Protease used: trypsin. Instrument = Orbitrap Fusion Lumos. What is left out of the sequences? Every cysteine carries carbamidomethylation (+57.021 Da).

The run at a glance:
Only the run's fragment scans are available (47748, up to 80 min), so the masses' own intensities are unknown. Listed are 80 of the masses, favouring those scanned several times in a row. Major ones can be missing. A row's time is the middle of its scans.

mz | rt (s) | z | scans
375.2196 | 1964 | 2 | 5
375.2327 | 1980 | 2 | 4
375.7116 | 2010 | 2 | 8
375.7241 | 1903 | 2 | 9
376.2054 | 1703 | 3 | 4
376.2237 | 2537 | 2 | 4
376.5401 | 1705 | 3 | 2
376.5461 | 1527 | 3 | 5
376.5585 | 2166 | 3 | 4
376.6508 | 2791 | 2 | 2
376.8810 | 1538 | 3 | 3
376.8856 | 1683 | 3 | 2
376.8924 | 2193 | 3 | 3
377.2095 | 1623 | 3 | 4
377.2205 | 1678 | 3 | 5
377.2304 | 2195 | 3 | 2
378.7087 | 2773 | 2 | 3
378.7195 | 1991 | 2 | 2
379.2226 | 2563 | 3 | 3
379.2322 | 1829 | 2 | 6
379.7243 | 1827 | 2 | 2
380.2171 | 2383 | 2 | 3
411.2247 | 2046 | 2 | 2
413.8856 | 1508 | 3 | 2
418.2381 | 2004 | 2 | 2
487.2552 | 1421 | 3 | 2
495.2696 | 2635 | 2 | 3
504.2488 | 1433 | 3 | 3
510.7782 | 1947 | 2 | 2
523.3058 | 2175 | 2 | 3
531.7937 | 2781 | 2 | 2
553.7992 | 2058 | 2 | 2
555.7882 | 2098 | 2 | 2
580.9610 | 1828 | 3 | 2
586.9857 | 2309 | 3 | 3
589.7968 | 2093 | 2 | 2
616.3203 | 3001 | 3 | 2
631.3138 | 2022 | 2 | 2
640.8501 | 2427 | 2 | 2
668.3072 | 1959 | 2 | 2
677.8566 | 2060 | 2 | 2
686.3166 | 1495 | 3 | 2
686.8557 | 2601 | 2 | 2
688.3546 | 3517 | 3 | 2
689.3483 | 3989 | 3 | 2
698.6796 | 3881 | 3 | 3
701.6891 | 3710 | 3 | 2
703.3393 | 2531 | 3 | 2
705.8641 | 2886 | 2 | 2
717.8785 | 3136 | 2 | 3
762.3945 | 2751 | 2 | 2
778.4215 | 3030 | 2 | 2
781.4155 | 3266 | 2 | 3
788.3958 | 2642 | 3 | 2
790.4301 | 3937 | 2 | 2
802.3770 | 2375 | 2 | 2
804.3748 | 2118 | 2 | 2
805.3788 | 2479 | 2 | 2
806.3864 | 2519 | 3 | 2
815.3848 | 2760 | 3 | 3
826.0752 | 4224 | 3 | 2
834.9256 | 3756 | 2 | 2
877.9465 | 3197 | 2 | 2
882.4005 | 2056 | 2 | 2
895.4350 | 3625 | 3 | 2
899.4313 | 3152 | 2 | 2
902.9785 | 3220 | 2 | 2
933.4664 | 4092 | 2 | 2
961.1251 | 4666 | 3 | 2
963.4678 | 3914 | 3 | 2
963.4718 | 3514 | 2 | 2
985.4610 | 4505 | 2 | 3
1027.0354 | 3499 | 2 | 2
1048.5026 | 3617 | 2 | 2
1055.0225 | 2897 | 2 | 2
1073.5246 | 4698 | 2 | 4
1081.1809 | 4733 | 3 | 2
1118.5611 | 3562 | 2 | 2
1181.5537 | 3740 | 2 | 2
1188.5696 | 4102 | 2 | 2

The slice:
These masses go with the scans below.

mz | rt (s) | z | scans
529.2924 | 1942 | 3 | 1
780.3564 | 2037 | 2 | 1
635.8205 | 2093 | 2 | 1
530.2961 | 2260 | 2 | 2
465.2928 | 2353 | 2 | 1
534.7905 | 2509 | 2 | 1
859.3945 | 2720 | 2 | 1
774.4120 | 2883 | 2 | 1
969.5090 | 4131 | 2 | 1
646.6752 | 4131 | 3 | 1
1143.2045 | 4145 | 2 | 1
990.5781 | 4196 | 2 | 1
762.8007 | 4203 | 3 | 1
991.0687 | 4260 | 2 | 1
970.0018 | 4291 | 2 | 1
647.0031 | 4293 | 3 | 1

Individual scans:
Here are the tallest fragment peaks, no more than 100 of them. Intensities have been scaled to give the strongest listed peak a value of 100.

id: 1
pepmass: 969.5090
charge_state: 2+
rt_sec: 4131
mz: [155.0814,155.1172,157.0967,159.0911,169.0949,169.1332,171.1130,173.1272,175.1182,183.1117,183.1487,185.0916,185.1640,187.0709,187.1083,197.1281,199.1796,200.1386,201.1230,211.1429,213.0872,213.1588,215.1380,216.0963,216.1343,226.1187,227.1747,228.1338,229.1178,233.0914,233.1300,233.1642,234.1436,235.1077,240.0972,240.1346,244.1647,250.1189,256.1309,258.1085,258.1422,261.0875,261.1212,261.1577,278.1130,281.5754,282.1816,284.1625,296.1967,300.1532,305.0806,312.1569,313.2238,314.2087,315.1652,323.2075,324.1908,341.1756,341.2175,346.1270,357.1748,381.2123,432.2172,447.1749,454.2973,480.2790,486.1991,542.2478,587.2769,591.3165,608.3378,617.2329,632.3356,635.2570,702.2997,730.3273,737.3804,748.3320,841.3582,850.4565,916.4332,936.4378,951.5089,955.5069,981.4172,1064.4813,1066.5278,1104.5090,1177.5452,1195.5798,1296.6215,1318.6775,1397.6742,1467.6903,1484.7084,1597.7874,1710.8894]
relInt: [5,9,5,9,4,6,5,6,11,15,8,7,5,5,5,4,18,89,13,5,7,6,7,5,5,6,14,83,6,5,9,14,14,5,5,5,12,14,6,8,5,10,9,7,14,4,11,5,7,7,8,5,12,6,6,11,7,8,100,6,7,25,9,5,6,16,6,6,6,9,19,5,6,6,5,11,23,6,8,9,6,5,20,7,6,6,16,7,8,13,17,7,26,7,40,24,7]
Proposed peptides:
#1 NLLLSTTEDTIEQVFSK (99%)
What each peak is: {"internal LS-CO": 173.1272, "internal LS-H2O": 183.1117, "internal TI-H2O": 197.1281, "internal LL-CO": 199.1796, "a2": 200.1386, "internal LS": 201.1230, "internal TI": 215.1380, "y2-H2O": 216.1343, "internal LL": 227.1747, "b2": 228.1338, "y2": 234.1436, "internal FS": 235.1077, "internal EQ-H2O": 240.0972, "internal EQ": 258.1085, "internal LLS-H2O": 296.1967, "a3": 313.2238, "internal LLS": 314.2087, "b3-H2O": 323.2075, "b3-NH3": 324.1908, "b3": 341.2175, "internal EQV": 357.1748, "y3": 381.2123, "b4": 454.2973, "y4": 480.2790, "y5-NH3": 591.3165, "y5": 608.3378, "y6": 737.3804, "y7": 850.4565, "y8": 951.5089, "y9": 1066.5278, "y10": 1195.5798, "y11": 1296.6215, "y12": 1397.6742, "y13-NH3": 1467.6903, "y13": 1484.7084, "y14": 1597.7874, "y15": 1710.8894}

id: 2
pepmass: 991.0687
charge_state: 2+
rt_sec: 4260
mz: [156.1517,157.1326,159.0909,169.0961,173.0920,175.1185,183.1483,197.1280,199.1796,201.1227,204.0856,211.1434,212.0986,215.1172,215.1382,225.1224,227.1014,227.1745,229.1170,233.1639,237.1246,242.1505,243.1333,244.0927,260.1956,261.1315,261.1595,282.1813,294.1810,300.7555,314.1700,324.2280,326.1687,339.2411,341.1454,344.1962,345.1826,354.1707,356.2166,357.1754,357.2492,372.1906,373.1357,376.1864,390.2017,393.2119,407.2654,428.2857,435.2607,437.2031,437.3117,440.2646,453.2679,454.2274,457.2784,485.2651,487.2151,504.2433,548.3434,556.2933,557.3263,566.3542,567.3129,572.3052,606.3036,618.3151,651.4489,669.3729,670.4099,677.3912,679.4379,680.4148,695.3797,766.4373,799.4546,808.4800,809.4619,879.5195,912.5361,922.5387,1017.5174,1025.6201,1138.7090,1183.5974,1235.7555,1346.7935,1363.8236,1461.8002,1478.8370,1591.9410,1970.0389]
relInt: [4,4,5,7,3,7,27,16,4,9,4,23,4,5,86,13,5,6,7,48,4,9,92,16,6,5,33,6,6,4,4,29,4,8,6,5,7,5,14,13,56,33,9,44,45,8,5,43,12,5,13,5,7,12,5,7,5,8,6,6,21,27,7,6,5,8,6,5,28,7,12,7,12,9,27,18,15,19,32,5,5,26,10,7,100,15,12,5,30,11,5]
Proposed peptides:
#1 EIFLN(+0.98)QPILLELEAPLK (99%)
What each peak is: {"internal AP": 169.0961, "internal PI-CO": 183.1483, "internal IL-CO": 199.1796, "internal LN(+0.98)-CO": 201.1227, "internal PI": 211.1434, "a2": 215.1382, "b2-H2O": 225.1224, "internal IL": 227.1745, "internal LN(+0.98)": 229.1170, "internal IF-CO": 233.1639, "b2": 243.1333, "internal N(+0.98)Q": 244.0927, "y2": 260.1956, "internal IF": 261.1595, "internal APL": 282.1813, "internal LEA": 314.1700, "internal PIL": 324.2280, "y3-H2O": 339.2411, "internal N(+0.98)QP": 341.1454, "internal LLE": 356.2166, "internal LN(+0.98)Q": 357.1754, "y3": 357.2492, "b3-H2O": 372.1906, "internal FLN(+0.98)": 376.1864, "b3": 390.2017, "y4": 428.2857, "internal PILL": 437.3117, "internal LN(+0.98)QP": 454.2274, "internal FLN(+0.98)Q": 504.2433, "y5": 557.3263, "internal PILLE": 566.3542, "b5": 618.3151, "y6": 670.4099, "internal PILLEL": 679.4379, "y7": 799.4546, "y8": 912.5361, "y9": 1025.6201, "y10": 1138.7090, "y11": 1235.7555, "y12-NH3": 1346.7935, "y12": 1363.8236, "y13-NH3": 1461.8002, "y13": 1478.8370, "y14": 1591.9410}

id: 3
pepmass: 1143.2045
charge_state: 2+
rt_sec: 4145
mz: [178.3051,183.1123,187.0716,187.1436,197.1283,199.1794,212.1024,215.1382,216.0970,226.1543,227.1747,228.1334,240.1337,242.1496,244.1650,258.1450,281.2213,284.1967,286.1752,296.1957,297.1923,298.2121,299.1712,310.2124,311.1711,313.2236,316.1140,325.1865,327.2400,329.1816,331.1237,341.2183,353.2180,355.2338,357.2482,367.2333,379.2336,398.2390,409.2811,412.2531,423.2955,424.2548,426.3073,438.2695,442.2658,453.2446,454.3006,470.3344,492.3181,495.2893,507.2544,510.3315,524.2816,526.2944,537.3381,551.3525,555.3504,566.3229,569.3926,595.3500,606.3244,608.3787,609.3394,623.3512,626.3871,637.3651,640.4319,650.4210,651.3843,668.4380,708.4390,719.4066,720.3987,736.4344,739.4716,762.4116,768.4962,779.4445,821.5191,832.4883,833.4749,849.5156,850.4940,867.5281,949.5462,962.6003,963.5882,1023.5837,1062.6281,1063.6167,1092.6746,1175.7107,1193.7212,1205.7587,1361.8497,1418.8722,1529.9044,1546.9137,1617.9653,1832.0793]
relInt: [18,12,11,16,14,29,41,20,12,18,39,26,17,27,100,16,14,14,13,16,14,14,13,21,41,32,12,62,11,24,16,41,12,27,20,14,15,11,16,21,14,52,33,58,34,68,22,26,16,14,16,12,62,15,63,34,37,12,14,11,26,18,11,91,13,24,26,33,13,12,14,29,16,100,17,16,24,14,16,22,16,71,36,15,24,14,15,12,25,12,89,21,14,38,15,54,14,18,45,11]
Proposed peptides:
#1 LLAGVTIAQGGVLPNIQAVLLPK (99%)
What each peak is: {"a2": 199.1794, "y2-H2O": 226.1543, "b2": 227.1747, "internal AGV": 228.1334, "internal GVT-H2O": 240.1337, "internal LAG": 242.1496, "y2": 244.1650, "internal GVT": 258.1450, "internal AVL": 284.1967, "internal TIA": 286.1752, "b3": 298.2121, "internal QAV": 299.1712, "internal VLP": 310.2124, "internal LPN": 325.1865, "a4": 327.2400, "internal AGVT": 329.1816, "internal LAGV": 341.2183, "b4": 355.2338, "y3": 357.2482, "internal GVLP": 367.2333, "internal IQAV": 412.2531, "internal VLLP": 423.2955, "internal VLPN": 424.2548, "a5": 426.3073, "internal LPNI": 438.2695, "internal PNIQ": 453.2446, "b5": 454.3006, "y4": 470.3344, "internal PNIQA": 524.2816, "b6-H2O": 537.3381, "b6": 555.3504, "internal PNIQAV": 623.3512, "y6": 640.4319, "b7-H2O": 650.4210, "b7": 668.4380, "b8": 739.4716, "y7": 768.4962, "b9-H2O": 849.5156, "b9-NH3": 850.4940, "b9": 867.5281, "b12-H2O": 1062.6281, "b12-NH3": 1063.6167, "y10": 1092.6746, "b13-H2O": 1175.7107, "b13": 1193.7212, "y11": 1205.7587, "y13": 1361.8497, "y14": 1418.8722, "y15-NH3": 1529.9044, "y15": 1546.9137, "y16": 1617.9653, "y18": 1832.0793}

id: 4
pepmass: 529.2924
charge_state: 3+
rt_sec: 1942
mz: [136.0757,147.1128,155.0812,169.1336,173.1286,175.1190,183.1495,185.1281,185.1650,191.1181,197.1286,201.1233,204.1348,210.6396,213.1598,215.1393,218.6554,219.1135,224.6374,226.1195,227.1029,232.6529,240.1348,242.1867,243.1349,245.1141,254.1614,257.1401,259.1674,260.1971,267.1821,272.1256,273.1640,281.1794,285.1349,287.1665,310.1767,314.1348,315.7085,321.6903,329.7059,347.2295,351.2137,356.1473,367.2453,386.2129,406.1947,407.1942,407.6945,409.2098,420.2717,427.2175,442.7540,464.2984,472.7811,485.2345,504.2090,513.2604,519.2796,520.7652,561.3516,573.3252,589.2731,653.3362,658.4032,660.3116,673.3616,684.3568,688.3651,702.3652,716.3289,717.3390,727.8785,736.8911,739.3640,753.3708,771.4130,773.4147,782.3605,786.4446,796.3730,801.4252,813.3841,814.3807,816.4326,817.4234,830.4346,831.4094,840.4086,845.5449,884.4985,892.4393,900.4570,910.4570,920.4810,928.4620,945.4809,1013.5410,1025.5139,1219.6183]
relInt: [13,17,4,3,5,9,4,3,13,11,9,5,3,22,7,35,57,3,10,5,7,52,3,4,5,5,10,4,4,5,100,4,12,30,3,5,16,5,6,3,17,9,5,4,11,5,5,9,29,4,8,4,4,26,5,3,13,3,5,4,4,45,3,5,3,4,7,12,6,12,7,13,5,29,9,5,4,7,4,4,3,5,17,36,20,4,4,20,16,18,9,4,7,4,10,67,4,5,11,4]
Proposed peptides:
#1 LPRPPPPEEPESLK (99%)
What each peak is: {"y1": 147.1128, "internal SL-CO": 173.1286, "b3-H2O²⁺": 175.1190, "a2": 183.1495, "internal SL": 201.1233, "internal PE": 227.1029, "b4²⁺": 232.6529, "y2-H2O": 242.1867, "internal PR": 254.1614, "y2": 260.1971, "b5²⁺": 281.1794, "y5²⁺": 287.1665, "internal PES": 314.1348, "b6²⁺": 329.7059, "y3": 347.2295, "internal PRP": 351.2137, "internal PEE": 356.1473, "b3": 367.2453, "y7-NH3²⁺": 407.6945, "internal PESL": 427.2175, "b8²⁺": 442.7540, "b4": 464.2984, "y9²⁺": 513.2604, "b5": 561.3516, "y5": 573.3252, "b6": 658.4032, "y6-H2O": 684.3568, "y12²⁺": 688.3651, "y6": 702.3652, "y13-H2O²⁺": 727.8785, "y13²⁺": 736.8911, "y7-NH3": 814.3807, "y7": 831.4094, "b8": 884.4985, "y8-H2O": 910.4570, "y8": 928.4620, "b9": 1013.5410, "y9": 1025.5139, "y11": 1219.6183}

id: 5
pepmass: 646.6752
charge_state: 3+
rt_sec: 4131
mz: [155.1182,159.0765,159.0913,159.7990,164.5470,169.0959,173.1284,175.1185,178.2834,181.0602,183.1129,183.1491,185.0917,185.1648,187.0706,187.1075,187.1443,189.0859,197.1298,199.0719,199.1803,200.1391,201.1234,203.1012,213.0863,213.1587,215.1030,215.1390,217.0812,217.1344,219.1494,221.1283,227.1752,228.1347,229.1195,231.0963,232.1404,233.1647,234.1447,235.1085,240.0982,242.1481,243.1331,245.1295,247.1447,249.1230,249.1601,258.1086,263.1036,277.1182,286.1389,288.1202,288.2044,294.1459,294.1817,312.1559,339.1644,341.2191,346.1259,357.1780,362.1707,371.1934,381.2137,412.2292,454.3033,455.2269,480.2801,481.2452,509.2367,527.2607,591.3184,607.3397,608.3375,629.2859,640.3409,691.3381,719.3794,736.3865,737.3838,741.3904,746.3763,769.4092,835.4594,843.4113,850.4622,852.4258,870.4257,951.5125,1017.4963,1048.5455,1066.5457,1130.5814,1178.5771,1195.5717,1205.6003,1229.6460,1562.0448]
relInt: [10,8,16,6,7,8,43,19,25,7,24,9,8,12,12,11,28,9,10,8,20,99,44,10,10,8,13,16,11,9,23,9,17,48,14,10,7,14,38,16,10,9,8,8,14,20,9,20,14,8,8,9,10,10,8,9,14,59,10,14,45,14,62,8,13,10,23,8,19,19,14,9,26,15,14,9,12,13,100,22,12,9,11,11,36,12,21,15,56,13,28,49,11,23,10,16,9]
Same neutral mass as scan 1, at another charge and at about the same time. Shared peaks include that scan's y3, y4, y5, y6, y7, y8, y9 and y10.
Proposed peptides:
#1 NLLLSTTEDTIEQVFSK (99%)
What each peak is: {"a2": 200.1391, "b2": 228.1347, "y2": 234.1447, "internal EQV-H2O": 339.1644, "b3": 341.2191, "internal TED": 346.1259, "internal EQV": 357.1780, "internal IEQ": 371.1934, "y3": 381.2137, "b4": 454.3033, "y4": 480.2801, "y5-NH3": 591.3184, "y5": 608.3375, "y6-H2O": 719.3794, "y6": 737.3838, "y7": 850.4622, "y8": 951.5125, "y9-H2O": 1048.5455, "y9": 1066.5457, "y10": 1195.5717}

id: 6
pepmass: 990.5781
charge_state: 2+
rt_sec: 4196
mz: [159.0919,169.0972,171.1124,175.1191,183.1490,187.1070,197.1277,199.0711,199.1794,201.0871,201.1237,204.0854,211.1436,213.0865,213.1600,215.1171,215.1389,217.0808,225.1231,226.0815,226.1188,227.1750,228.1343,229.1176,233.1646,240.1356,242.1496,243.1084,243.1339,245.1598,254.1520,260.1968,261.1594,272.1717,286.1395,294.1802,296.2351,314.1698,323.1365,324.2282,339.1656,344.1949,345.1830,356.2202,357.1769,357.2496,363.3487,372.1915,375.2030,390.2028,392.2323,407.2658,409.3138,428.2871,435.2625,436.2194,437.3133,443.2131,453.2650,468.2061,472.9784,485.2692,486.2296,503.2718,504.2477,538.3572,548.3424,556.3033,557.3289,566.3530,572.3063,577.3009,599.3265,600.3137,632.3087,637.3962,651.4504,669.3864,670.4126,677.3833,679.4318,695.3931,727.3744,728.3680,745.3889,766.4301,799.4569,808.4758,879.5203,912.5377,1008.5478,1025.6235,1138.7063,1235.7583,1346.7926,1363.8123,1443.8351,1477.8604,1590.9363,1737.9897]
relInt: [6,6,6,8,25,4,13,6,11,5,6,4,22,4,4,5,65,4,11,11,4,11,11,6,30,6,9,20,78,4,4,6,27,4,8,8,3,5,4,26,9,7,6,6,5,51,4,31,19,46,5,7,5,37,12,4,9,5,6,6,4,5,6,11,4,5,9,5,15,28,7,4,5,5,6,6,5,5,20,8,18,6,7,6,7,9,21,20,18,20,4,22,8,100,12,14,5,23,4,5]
Compared with scan 2, this peptide measures about 0.98 Da lighter. Shared peaks include that scan's y5, y6, y7, y8, y9, y10, y11 and y12. Moved by the same mass: scan 2's y13 to 1477.8604, y14 to 1590.9363.
Proposed peptides:
#1 EIFLNQPILLELEAPLK (99%)
What each peak is: {"internal AP": 169.0972, "internal PI-CO": 183.1490, "internal IL-CO": 199.1794, "internal EA": 201.0871, "internal PI": 211.1436, "a2": 215.1389, "b2-H2O": 225.1231, "internal QP": 226.1188, "internal IL": 227.1750, "internal LN": 228.1343, "internal IF-CO": 233.1646, "internal NQ": 243.1084, "b2": 243.1339, "y2": 260.1968, "internal IF": 261.1594, "internal LEA": 314.1698, "internal PIL": 324.2282, "internal LLE": 356.2202, "y3": 357.2496, "b3-H2O": 372.1915, "internal FLN": 375.2030, "b3": 390.2028, "y4": 428.2871, "internal PILL": 437.3133, "internal ELEA": 443.2131, "y5": 557.3289, "internal PILLE": 566.3530, "y6": 670.4126, "b6-H2O": 727.3744, "b6-NH3": 728.3680, "b6": 745.3889, "y7": 799.4569, "y8": 912.5377, "y9": 1025.6235, "y10": 1138.7063, "y11": 1235.7583, "y12-NH3": 1346.7926, "y12": 1363.8123, "y13": 1477.8604, "y14": 1590.9363}

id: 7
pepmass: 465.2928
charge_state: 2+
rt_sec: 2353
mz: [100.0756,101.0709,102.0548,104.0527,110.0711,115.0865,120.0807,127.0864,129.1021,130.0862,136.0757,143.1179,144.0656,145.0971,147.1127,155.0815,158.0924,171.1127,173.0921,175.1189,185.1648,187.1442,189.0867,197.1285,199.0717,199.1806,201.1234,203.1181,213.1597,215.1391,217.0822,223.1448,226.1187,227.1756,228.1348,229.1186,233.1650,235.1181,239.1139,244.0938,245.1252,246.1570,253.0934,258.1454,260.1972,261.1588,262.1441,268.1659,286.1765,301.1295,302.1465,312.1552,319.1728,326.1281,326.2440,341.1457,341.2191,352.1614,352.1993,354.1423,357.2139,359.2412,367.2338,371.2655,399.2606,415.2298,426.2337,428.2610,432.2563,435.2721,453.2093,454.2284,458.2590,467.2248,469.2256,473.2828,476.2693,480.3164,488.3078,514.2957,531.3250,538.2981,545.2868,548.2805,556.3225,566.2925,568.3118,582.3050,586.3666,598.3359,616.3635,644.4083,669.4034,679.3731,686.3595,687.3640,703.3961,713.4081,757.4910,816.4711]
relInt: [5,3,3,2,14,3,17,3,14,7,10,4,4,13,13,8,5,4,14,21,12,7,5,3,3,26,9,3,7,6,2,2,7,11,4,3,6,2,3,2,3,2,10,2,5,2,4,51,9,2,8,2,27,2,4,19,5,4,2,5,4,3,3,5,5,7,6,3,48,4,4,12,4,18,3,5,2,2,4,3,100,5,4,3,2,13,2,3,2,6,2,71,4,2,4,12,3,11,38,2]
Proposed peptides:
#1 ATLIVLGSR (50%)
#2 ATILVLGSR (45%)
What each peak is (top candidate): {"internal LG-CO": 143.1179, "a2": 145.0971, "b2-H2O": 155.0815, "y1-NH3": 158.0924, "internal LG": 171.1127, "b2": 173.0921, "y1": 175.1189, "internal IV-CO": 185.1648, "internal TL-CO": 187.1442, "internal TL-H2O": 197.1285, "internal LI-CO": 199.1806, "internal IV": 213.1597, "internal TL": 215.1391, "internal LI": 227.1756, "y2-NH3": 245.1252, "internal LGS": 258.1454, "b3-H2O": 268.1659, "b3": 286.1765, "y3-NH3": 302.1465, "y3": 319.1728, "internal LIV": 326.2440, "internal VLGS": 357.2139, "a4": 371.2655, "b4": 399.2606, "y4-NH3": 415.2298, "y4": 432.2563, "b5-H2O": 480.3164, "y5-NH3": 514.2957, "y5": 531.3250, "y6": 644.4083, "y7": 757.4910}

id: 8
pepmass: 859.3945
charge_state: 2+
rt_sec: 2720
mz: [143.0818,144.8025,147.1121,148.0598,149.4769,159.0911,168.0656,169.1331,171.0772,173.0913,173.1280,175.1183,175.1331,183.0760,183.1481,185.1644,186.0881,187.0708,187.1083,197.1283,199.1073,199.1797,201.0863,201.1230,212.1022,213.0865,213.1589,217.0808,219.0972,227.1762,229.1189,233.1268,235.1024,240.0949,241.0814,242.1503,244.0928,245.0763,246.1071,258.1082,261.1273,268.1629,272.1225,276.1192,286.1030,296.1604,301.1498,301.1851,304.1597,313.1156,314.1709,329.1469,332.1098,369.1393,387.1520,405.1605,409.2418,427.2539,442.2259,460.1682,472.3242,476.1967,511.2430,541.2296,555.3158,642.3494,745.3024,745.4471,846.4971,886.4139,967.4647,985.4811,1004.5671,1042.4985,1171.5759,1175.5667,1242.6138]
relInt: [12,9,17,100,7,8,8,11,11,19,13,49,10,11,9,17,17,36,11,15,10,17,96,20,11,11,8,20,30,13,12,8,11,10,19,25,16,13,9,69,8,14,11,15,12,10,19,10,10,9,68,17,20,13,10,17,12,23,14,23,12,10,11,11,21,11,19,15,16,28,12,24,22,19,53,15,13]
Proposed peptides:
#1 EAIIQSEDVGEAAEGAE (99%)
What each peak is: {"internal AA": 143.0818, "y1": 148.0598, "a2": 173.0913, "b2-H2O": 183.0760, "internal GE": 187.0708, "internal II-CO": 199.1797, "b2": 201.0863, "internal SE": 217.0808, "y2": 219.0972, "internal II": 227.1762, "internal IQ": 242.1503, "internal ED": 245.0763, "y3-H2O": 258.1082, "internal DVG": 272.1225, "y3": 276.1192, "b3-H2O": 296.1604, "b3": 314.1709, "internal GEAA": 329.1469, "internal SED": 332.1098, "y4-H2O": 387.1520, "y4": 405.1605, "b4-H2O": 409.2418, "b4": 427.2539, "internal QSED": 460.1682, "y5": 476.1967, "b5": 555.3158, "b6": 642.3494, "b8": 886.4139, "b9-H2O": 967.4647, "b9": 985.4811, "b10": 1042.4985}

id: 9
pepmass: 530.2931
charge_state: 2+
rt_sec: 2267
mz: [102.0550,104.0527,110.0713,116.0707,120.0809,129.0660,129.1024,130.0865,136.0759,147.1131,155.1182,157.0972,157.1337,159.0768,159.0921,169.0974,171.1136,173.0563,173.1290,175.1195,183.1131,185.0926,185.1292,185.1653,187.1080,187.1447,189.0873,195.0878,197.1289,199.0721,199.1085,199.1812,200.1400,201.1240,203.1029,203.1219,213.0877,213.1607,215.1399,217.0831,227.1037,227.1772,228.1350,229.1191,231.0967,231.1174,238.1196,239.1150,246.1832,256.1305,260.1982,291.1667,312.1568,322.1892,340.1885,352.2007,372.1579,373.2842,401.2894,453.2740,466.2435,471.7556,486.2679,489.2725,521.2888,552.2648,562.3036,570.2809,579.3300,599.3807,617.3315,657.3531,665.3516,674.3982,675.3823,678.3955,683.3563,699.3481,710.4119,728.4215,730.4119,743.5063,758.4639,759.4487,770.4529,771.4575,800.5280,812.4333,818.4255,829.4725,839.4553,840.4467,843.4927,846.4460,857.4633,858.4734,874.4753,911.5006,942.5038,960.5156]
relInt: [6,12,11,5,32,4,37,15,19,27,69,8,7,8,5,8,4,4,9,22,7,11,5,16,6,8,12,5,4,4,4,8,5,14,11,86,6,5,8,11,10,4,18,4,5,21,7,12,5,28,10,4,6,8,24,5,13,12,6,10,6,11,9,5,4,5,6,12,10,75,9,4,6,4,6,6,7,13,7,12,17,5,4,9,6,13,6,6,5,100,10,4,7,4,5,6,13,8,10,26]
Proposed peptides:
#1 VMTEPELLK (99%)
What each peak is: {"imm. E": 102.0550, "imm. M": 104.0527, "y1-H2O": 129.1024, "y1-NH3": 130.0865, "y1": 147.1131, "a2": 203.1219, "b2": 231.1174, "y2": 260.1982, "internal PEL": 340.1885, "y3": 373.2842, "internal PELL": 453.2740, "y8-H2O²⁺": 471.7556, "prec-H2O²⁺": 521.2888, "y5": 599.3807, "y6-H2O": 710.4119, "y6": 728.4215, "y7": 829.4725, "y8-H2O": 942.5038, "y8": 960.5156}

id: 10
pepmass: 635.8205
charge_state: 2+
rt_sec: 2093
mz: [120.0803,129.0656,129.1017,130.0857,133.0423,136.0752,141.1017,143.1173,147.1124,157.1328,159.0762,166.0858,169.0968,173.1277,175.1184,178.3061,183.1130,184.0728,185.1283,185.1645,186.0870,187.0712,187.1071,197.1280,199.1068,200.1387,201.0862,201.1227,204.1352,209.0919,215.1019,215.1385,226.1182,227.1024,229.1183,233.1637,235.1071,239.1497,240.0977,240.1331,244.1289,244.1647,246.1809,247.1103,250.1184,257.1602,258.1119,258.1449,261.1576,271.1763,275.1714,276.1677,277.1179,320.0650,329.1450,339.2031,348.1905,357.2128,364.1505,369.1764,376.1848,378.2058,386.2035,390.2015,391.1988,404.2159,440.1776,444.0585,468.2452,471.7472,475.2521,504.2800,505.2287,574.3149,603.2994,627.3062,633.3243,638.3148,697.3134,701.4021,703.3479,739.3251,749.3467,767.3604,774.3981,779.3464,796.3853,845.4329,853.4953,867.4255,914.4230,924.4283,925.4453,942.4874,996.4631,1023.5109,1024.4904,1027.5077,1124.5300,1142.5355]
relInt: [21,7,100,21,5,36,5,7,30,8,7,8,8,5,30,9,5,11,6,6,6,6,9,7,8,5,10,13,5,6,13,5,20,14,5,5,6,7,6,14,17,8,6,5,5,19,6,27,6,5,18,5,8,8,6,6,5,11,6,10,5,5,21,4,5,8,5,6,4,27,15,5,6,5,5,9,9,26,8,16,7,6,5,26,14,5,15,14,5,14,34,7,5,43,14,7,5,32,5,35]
Proposed peptides: no peptide assigned

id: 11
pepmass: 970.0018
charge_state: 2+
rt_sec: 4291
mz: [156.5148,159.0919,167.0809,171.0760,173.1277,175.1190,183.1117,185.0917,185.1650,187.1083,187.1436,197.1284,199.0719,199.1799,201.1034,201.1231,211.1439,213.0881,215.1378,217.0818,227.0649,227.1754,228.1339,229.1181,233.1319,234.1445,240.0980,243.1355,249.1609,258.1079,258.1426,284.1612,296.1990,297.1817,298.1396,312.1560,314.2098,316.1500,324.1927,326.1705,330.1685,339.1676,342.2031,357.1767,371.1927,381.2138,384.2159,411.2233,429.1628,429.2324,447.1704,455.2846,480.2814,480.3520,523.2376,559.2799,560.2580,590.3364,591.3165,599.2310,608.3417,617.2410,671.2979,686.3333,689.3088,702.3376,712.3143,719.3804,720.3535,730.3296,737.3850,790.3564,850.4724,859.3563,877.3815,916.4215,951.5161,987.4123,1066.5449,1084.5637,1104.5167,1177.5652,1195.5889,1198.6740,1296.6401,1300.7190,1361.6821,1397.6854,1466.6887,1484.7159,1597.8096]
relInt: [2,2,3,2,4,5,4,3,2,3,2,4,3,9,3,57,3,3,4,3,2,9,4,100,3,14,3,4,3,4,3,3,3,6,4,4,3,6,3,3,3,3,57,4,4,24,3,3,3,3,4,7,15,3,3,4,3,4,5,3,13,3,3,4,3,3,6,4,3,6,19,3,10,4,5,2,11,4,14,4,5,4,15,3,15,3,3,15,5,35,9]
Relative to scan 5, the neutral mass is about 0.99 Da heavier. Shared peaks include scan 5's y3, y4, y5, y6, y7, y8, y9 and y10. Moved by the same mass: scan 5's b2 to 229.1181, b3 to 342.2031, b4 to 455.2846.
Proposed peptides:
#1 N(+0.98)LLLSTTEDTIEQVFSK (98%)
What each peak is: {"internal TI-CO": 187.1436, "internal TI-H2O": 197.1284, "internal DT-H2O": 199.0719, "internal LL-CO": 199.1799, "a2": 201.1231, "internal TI": 215.1378, "internal DT": 217.0818, "internal LL": 227.1754, "internal QV": 228.1339, "b2": 229.1181, "y2": 234.1445, "internal EQ-H2O": 240.0980, "internal IE": 243.1355, "internal EQ": 258.1079, "internal DTI-H2O": 312.1560, "a3": 314.2098, "b3-H2O": 324.1927, "internal DTI": 330.1685, "internal EQV-H2O": 339.1676, "b3": 342.2031, "internal EQV": 357.1767, "internal IEQ": 371.1927, "y3": 381.2138, "internal TTED": 447.1704, "b4": 455.2846, "y4": 480.2814, "y5-H2O": 590.3364, "y5-NH3": 591.3165, "y5": 608.3417, "y6-H2O": 719.3804, "y6-NH3": 720.3535, "y6": 737.3850, "y7": 850.4724, "y8": 951.5161, "y9": 1066.5449, "y10": 1195.5889, "y11": 1296.6401, "y12": 1397.6854, "y13": 1484.7159, "y14": 1597.8096}

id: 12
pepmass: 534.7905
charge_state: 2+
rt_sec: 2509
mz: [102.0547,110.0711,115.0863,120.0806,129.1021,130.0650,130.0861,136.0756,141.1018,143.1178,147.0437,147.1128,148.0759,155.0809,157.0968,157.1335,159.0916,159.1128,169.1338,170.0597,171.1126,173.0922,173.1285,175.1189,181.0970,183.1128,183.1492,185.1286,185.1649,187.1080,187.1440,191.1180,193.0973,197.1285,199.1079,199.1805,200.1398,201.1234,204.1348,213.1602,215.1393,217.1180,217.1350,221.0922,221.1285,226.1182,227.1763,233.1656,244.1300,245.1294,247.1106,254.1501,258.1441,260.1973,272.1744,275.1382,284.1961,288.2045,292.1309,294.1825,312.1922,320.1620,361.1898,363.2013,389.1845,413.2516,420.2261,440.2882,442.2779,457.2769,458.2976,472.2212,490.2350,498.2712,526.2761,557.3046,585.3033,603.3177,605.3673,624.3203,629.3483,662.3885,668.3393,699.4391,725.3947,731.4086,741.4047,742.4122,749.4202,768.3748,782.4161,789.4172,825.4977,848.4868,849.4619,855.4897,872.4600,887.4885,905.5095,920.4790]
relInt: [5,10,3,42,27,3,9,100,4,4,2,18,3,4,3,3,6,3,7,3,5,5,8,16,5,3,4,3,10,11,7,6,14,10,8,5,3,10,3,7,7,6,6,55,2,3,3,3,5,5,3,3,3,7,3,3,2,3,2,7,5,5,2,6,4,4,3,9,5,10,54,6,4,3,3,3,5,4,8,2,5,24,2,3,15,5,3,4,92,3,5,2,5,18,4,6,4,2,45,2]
Proposed peptides:
#1 YGVSGFPTIK (99%)
What each peak is: {"imm. F": 120.0806, "y1-H2O": 129.1021, "y1-NH3": 130.0861, "imm. Y": 136.0756, "y1": 147.1128, "internal GV": 157.0968, "internal VS-CO": 159.1128, "internal PT-CO": 171.1126, "internal PT-H2O": 181.0970, "internal VS": 187.1080, "internal TI-CO": 187.1440, "a2": 193.0973, "internal TI-H2O": 197.1285, "internal PT": 199.1079, "internal TI": 215.1393, "internal FP-CO": 217.1350, "b2": 221.0922, "internal GVS-H2O": 226.1182, "internal GVS": 244.1300, "internal FP": 245.1294, "y2": 260.1973, "internal SGF": 292.1309, "y5-H2O²⁺": 294.1825, "internal PTI": 312.1922, "b3": 320.1620, "b4-H2O": 389.1845, "y4-H2O": 440.2882, "y4": 458.2976, "prec-NH3²⁺": 526.2761, "y5": 605.3673, "y6": 662.3885, "y7-H2O": 731.4086, "y7": 749.4202, "y8": 848.4868, "y9": 905.5095}

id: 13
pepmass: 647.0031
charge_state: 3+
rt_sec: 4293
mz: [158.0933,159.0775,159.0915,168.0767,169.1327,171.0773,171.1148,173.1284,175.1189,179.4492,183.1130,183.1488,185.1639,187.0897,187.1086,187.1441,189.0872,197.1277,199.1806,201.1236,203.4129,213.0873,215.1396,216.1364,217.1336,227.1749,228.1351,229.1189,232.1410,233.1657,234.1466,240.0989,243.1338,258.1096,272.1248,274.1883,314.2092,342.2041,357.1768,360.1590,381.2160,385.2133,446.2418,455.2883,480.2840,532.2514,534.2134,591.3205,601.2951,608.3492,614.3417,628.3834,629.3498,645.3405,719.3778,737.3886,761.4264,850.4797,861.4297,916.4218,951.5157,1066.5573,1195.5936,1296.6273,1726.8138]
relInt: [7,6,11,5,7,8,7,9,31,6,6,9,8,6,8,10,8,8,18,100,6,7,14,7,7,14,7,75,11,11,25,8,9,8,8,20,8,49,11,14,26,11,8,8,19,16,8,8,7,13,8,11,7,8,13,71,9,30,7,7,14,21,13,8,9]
The same neutral mass as scan 11, in a different charge state and at about the same time. Recurring here: that scan's y4, y5, y6, y7, y8, y9, y10 and y11.
Proposed peptides:
#1 N(+0.98)LLLSTTEDTIEQVFSK (95%)
What each peak is: {"internal ST-H2O": 171.0773, "internal TI-CO": 187.1441, "internal ST": 189.0872, "internal TI-H2O": 197.1277, "internal LL-CO": 199.1806, "a2": 201.1236, "internal TI": 215.1396, "y2-H2O": 216.1364, "internal LL": 227.1749, "internal QV": 228.1351, "b2": 229.1189, "y2": 234.1466, "internal EQ-H2O": 240.0989, "internal IE": 243.1338, "internal EQ": 258.1096, "a3": 314.2092, "b3": 342.2041, "internal EQV": 357.1768, "y3": 381.2160, "b4": 455.2883, "y4": 480.2840, "y5-NH3": 591.3205, "y5": 608.3492, "y6-H2O": 719.3778, "y6": 737.3886, "y7": 850.4797, "y8": 951.5157, "y9": 1066.5573, "y10": 1195.5936, "y11": 1296.6273}

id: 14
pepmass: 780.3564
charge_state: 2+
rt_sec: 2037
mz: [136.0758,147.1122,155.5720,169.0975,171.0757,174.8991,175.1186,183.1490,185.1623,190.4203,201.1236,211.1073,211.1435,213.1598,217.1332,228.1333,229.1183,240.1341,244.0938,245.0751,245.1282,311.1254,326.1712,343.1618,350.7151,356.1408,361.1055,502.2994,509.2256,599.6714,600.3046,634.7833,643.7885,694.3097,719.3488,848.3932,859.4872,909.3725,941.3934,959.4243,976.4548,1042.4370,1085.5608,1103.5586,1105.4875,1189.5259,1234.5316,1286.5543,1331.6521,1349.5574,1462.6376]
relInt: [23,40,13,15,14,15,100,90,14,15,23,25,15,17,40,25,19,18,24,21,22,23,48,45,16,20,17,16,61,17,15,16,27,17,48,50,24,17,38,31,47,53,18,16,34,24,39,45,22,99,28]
Proposed peptides:
#1 PIDEEQEGCIVDR (99%)
What each peak is: {"y1": 175.1186, "a2": 183.1490, "internal IV-CO": 185.1623, "internal ID-CO": 201.1236, "b2": 211.1435, "internal IV": 213.1598, "internal ID": 229.1183, "internal DE": 245.0751, "b3": 326.1712, "y4": 502.2994, "b6-H2O": 694.3097, "y6": 719.3488, "y7": 848.3932, "y8-NH3": 959.4243, "y8": 976.4548, "y9": 1105.4875, "y10": 1234.5316, "y11": 1349.5574, "y12": 1462.6376}

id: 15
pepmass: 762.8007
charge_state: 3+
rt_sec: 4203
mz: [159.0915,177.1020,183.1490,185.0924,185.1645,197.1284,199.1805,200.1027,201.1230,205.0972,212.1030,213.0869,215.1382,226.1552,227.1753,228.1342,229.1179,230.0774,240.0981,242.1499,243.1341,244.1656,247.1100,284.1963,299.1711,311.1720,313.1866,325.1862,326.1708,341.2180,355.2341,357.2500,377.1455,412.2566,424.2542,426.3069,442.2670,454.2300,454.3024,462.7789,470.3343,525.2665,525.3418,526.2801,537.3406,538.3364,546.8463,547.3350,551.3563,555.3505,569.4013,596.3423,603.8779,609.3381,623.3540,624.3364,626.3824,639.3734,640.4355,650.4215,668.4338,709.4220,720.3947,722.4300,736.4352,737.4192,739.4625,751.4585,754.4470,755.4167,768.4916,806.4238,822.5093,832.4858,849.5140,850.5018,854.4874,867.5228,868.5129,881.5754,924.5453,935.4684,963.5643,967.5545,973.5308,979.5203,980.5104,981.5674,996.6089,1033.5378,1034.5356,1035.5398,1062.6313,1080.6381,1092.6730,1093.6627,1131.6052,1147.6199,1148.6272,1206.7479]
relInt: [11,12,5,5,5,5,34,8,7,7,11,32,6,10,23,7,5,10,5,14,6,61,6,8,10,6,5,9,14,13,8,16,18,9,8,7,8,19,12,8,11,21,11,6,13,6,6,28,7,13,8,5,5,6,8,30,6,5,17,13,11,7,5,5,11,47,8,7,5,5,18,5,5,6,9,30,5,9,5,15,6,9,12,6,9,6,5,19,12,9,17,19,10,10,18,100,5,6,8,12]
Compared with scan 3, the neutral mass is about 0.99 Da heavier. The peaks in common include that scan's b6, b7, b9, y2, y3, y4, y6 and y7. Moved by the same mass: that scan's y10 to 1093.6627, y11 to 1206.7479.
Proposed peptides:
#1 LLAGVTIAQGGVLPN(+0.98)IQAVLLPK (99%)
What each peak is: {"internal PN(+0.98)-CO": 185.0924, "internal TI-H2O": 197.1284, "a2": 199.1805, "internal AQ": 200.1027, "internal VT": 201.1230, "internal PN(+0.98)": 213.0869, "internal TI": 215.1382, "y2-H2O": 226.1552, "b2": 227.1753, "internal AGV": 228.1342, "internal N(+0.98)I": 229.1179, "internal IQ": 242.1499, "y2": 244.1656, "internal AVL": 284.1963, "internal QAV": 299.1711, "internal IAQ": 313.1866, "internal LPN(+0.98)": 326.1708, "internal LAGV": 341.2180, "b4": 355.2341, "y3": 357.2500, "internal IQAV": 412.2566, "a5": 426.3069, "internal PN(+0.98)IQ": 454.2300, "b5": 454.3024, "y4": 470.3343, "internal PN(+0.98)IQA": 525.2665, "b6-H2O": 537.3406, "y10²⁺": 547.3350, "b6": 555.3505, "y5": 569.4013, "y11²⁺": 603.8779, "internal PN(+0.98)IQAV": 624.3364, "y6": 640.4355, "b7-H2O": 650.4215, "b7": 668.4338, "y7": 768.4916, "b9-H2O": 849.5140, "b9-NH3": 850.5018, "b9": 867.5228, "y8": 881.5754, "b10": 924.5453, "b11-H2O": 963.5643, "b11": 981.5674, "y9": 996.6089, "b12-H2O": 1062.6313, "b12": 1080.6381, "y10": 1093.6627, "y11": 1206.7479}

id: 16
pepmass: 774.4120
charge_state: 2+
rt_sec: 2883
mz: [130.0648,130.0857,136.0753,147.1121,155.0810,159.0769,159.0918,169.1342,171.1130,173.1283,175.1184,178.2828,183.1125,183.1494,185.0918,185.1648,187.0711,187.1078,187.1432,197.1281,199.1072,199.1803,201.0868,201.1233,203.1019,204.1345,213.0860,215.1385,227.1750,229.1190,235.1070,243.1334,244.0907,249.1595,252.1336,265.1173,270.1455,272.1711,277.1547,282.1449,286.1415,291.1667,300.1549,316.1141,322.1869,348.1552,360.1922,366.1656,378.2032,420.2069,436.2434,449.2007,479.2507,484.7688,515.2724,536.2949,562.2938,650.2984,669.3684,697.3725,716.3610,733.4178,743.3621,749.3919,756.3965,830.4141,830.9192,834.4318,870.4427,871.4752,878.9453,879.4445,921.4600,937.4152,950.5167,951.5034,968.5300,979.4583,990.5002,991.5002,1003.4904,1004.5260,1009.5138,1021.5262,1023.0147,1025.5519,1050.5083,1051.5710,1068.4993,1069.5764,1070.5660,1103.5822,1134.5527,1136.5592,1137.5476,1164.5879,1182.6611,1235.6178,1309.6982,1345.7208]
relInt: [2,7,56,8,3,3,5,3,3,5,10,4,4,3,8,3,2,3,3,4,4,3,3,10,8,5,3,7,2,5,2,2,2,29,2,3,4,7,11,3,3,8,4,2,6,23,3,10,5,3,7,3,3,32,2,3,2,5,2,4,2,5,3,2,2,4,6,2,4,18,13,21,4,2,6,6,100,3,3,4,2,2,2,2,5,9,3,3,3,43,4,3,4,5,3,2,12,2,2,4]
Proposed peptides:
#1 TTYITPPGQGFLPR (90%)
What each peak is: {"imm. Y": 136.0753, "internal PG": 155.0810, "internal TP-CO": 171.1130, "y1": 175.1184, "b2-H2O": 185.0918, "internal IT-CO": 187.1432, "internal IT-H2O": 197.1281, "internal TP": 199.1072, "b2": 203.1019, "internal IT": 215.1385, "internal YI-CO": 249.1595, "internal PPG": 252.1336, "internal TY": 265.1173, "y2": 272.1711, "internal YI": 277.1547, "b3-H2O": 348.1552, "internal TYI-H2O": 360.1922, "b3": 366.1656, "internal TYI": 378.2032, "y8²⁺": 436.2434, "b4": 479.2507, "y9²⁺": 484.7688, "b7-H2O": 756.3965, "y8": 871.4752, "y9-NH3": 951.5034, "y9": 968.5300, "y10-H2O": 1051.5710, "y10": 1069.5764, "y11": 1182.6611, "y12": 1345.7208}

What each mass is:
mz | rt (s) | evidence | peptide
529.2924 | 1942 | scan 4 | LPRPPPPEEPESLK
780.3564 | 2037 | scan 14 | PIDEEQEGCIVDR
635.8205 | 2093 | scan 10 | unlabelled
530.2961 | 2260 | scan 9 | VMTEPELLK
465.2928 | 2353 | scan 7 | ATLIVLGSR (I or L uncertain)
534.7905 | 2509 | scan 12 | YGVSGFPTIK
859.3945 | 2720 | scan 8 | EAIIQSEDVGEAAEGAE
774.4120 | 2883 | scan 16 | TTYITPPGQGFLPR
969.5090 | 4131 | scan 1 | NLLLSTTEDTIEQVFSK
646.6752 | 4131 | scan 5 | NLLLSTTEDTIEQVFSK
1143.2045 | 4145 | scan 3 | LLAGVTIAQGGVLPNIQAVLLPK
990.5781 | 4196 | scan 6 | EIFLNQPILLELEAPLK
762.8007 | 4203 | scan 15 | LLAGVTIAQGGVLPN(+0.98)IQAVLLPK
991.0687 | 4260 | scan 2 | EIFLN(+0.98)QPILLELEAPLK
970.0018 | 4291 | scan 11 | N(+0.98)LLLSTTEDTIEQVFSK
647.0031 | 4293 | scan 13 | N(+0.98)LLLSTTEDTIEQVFSK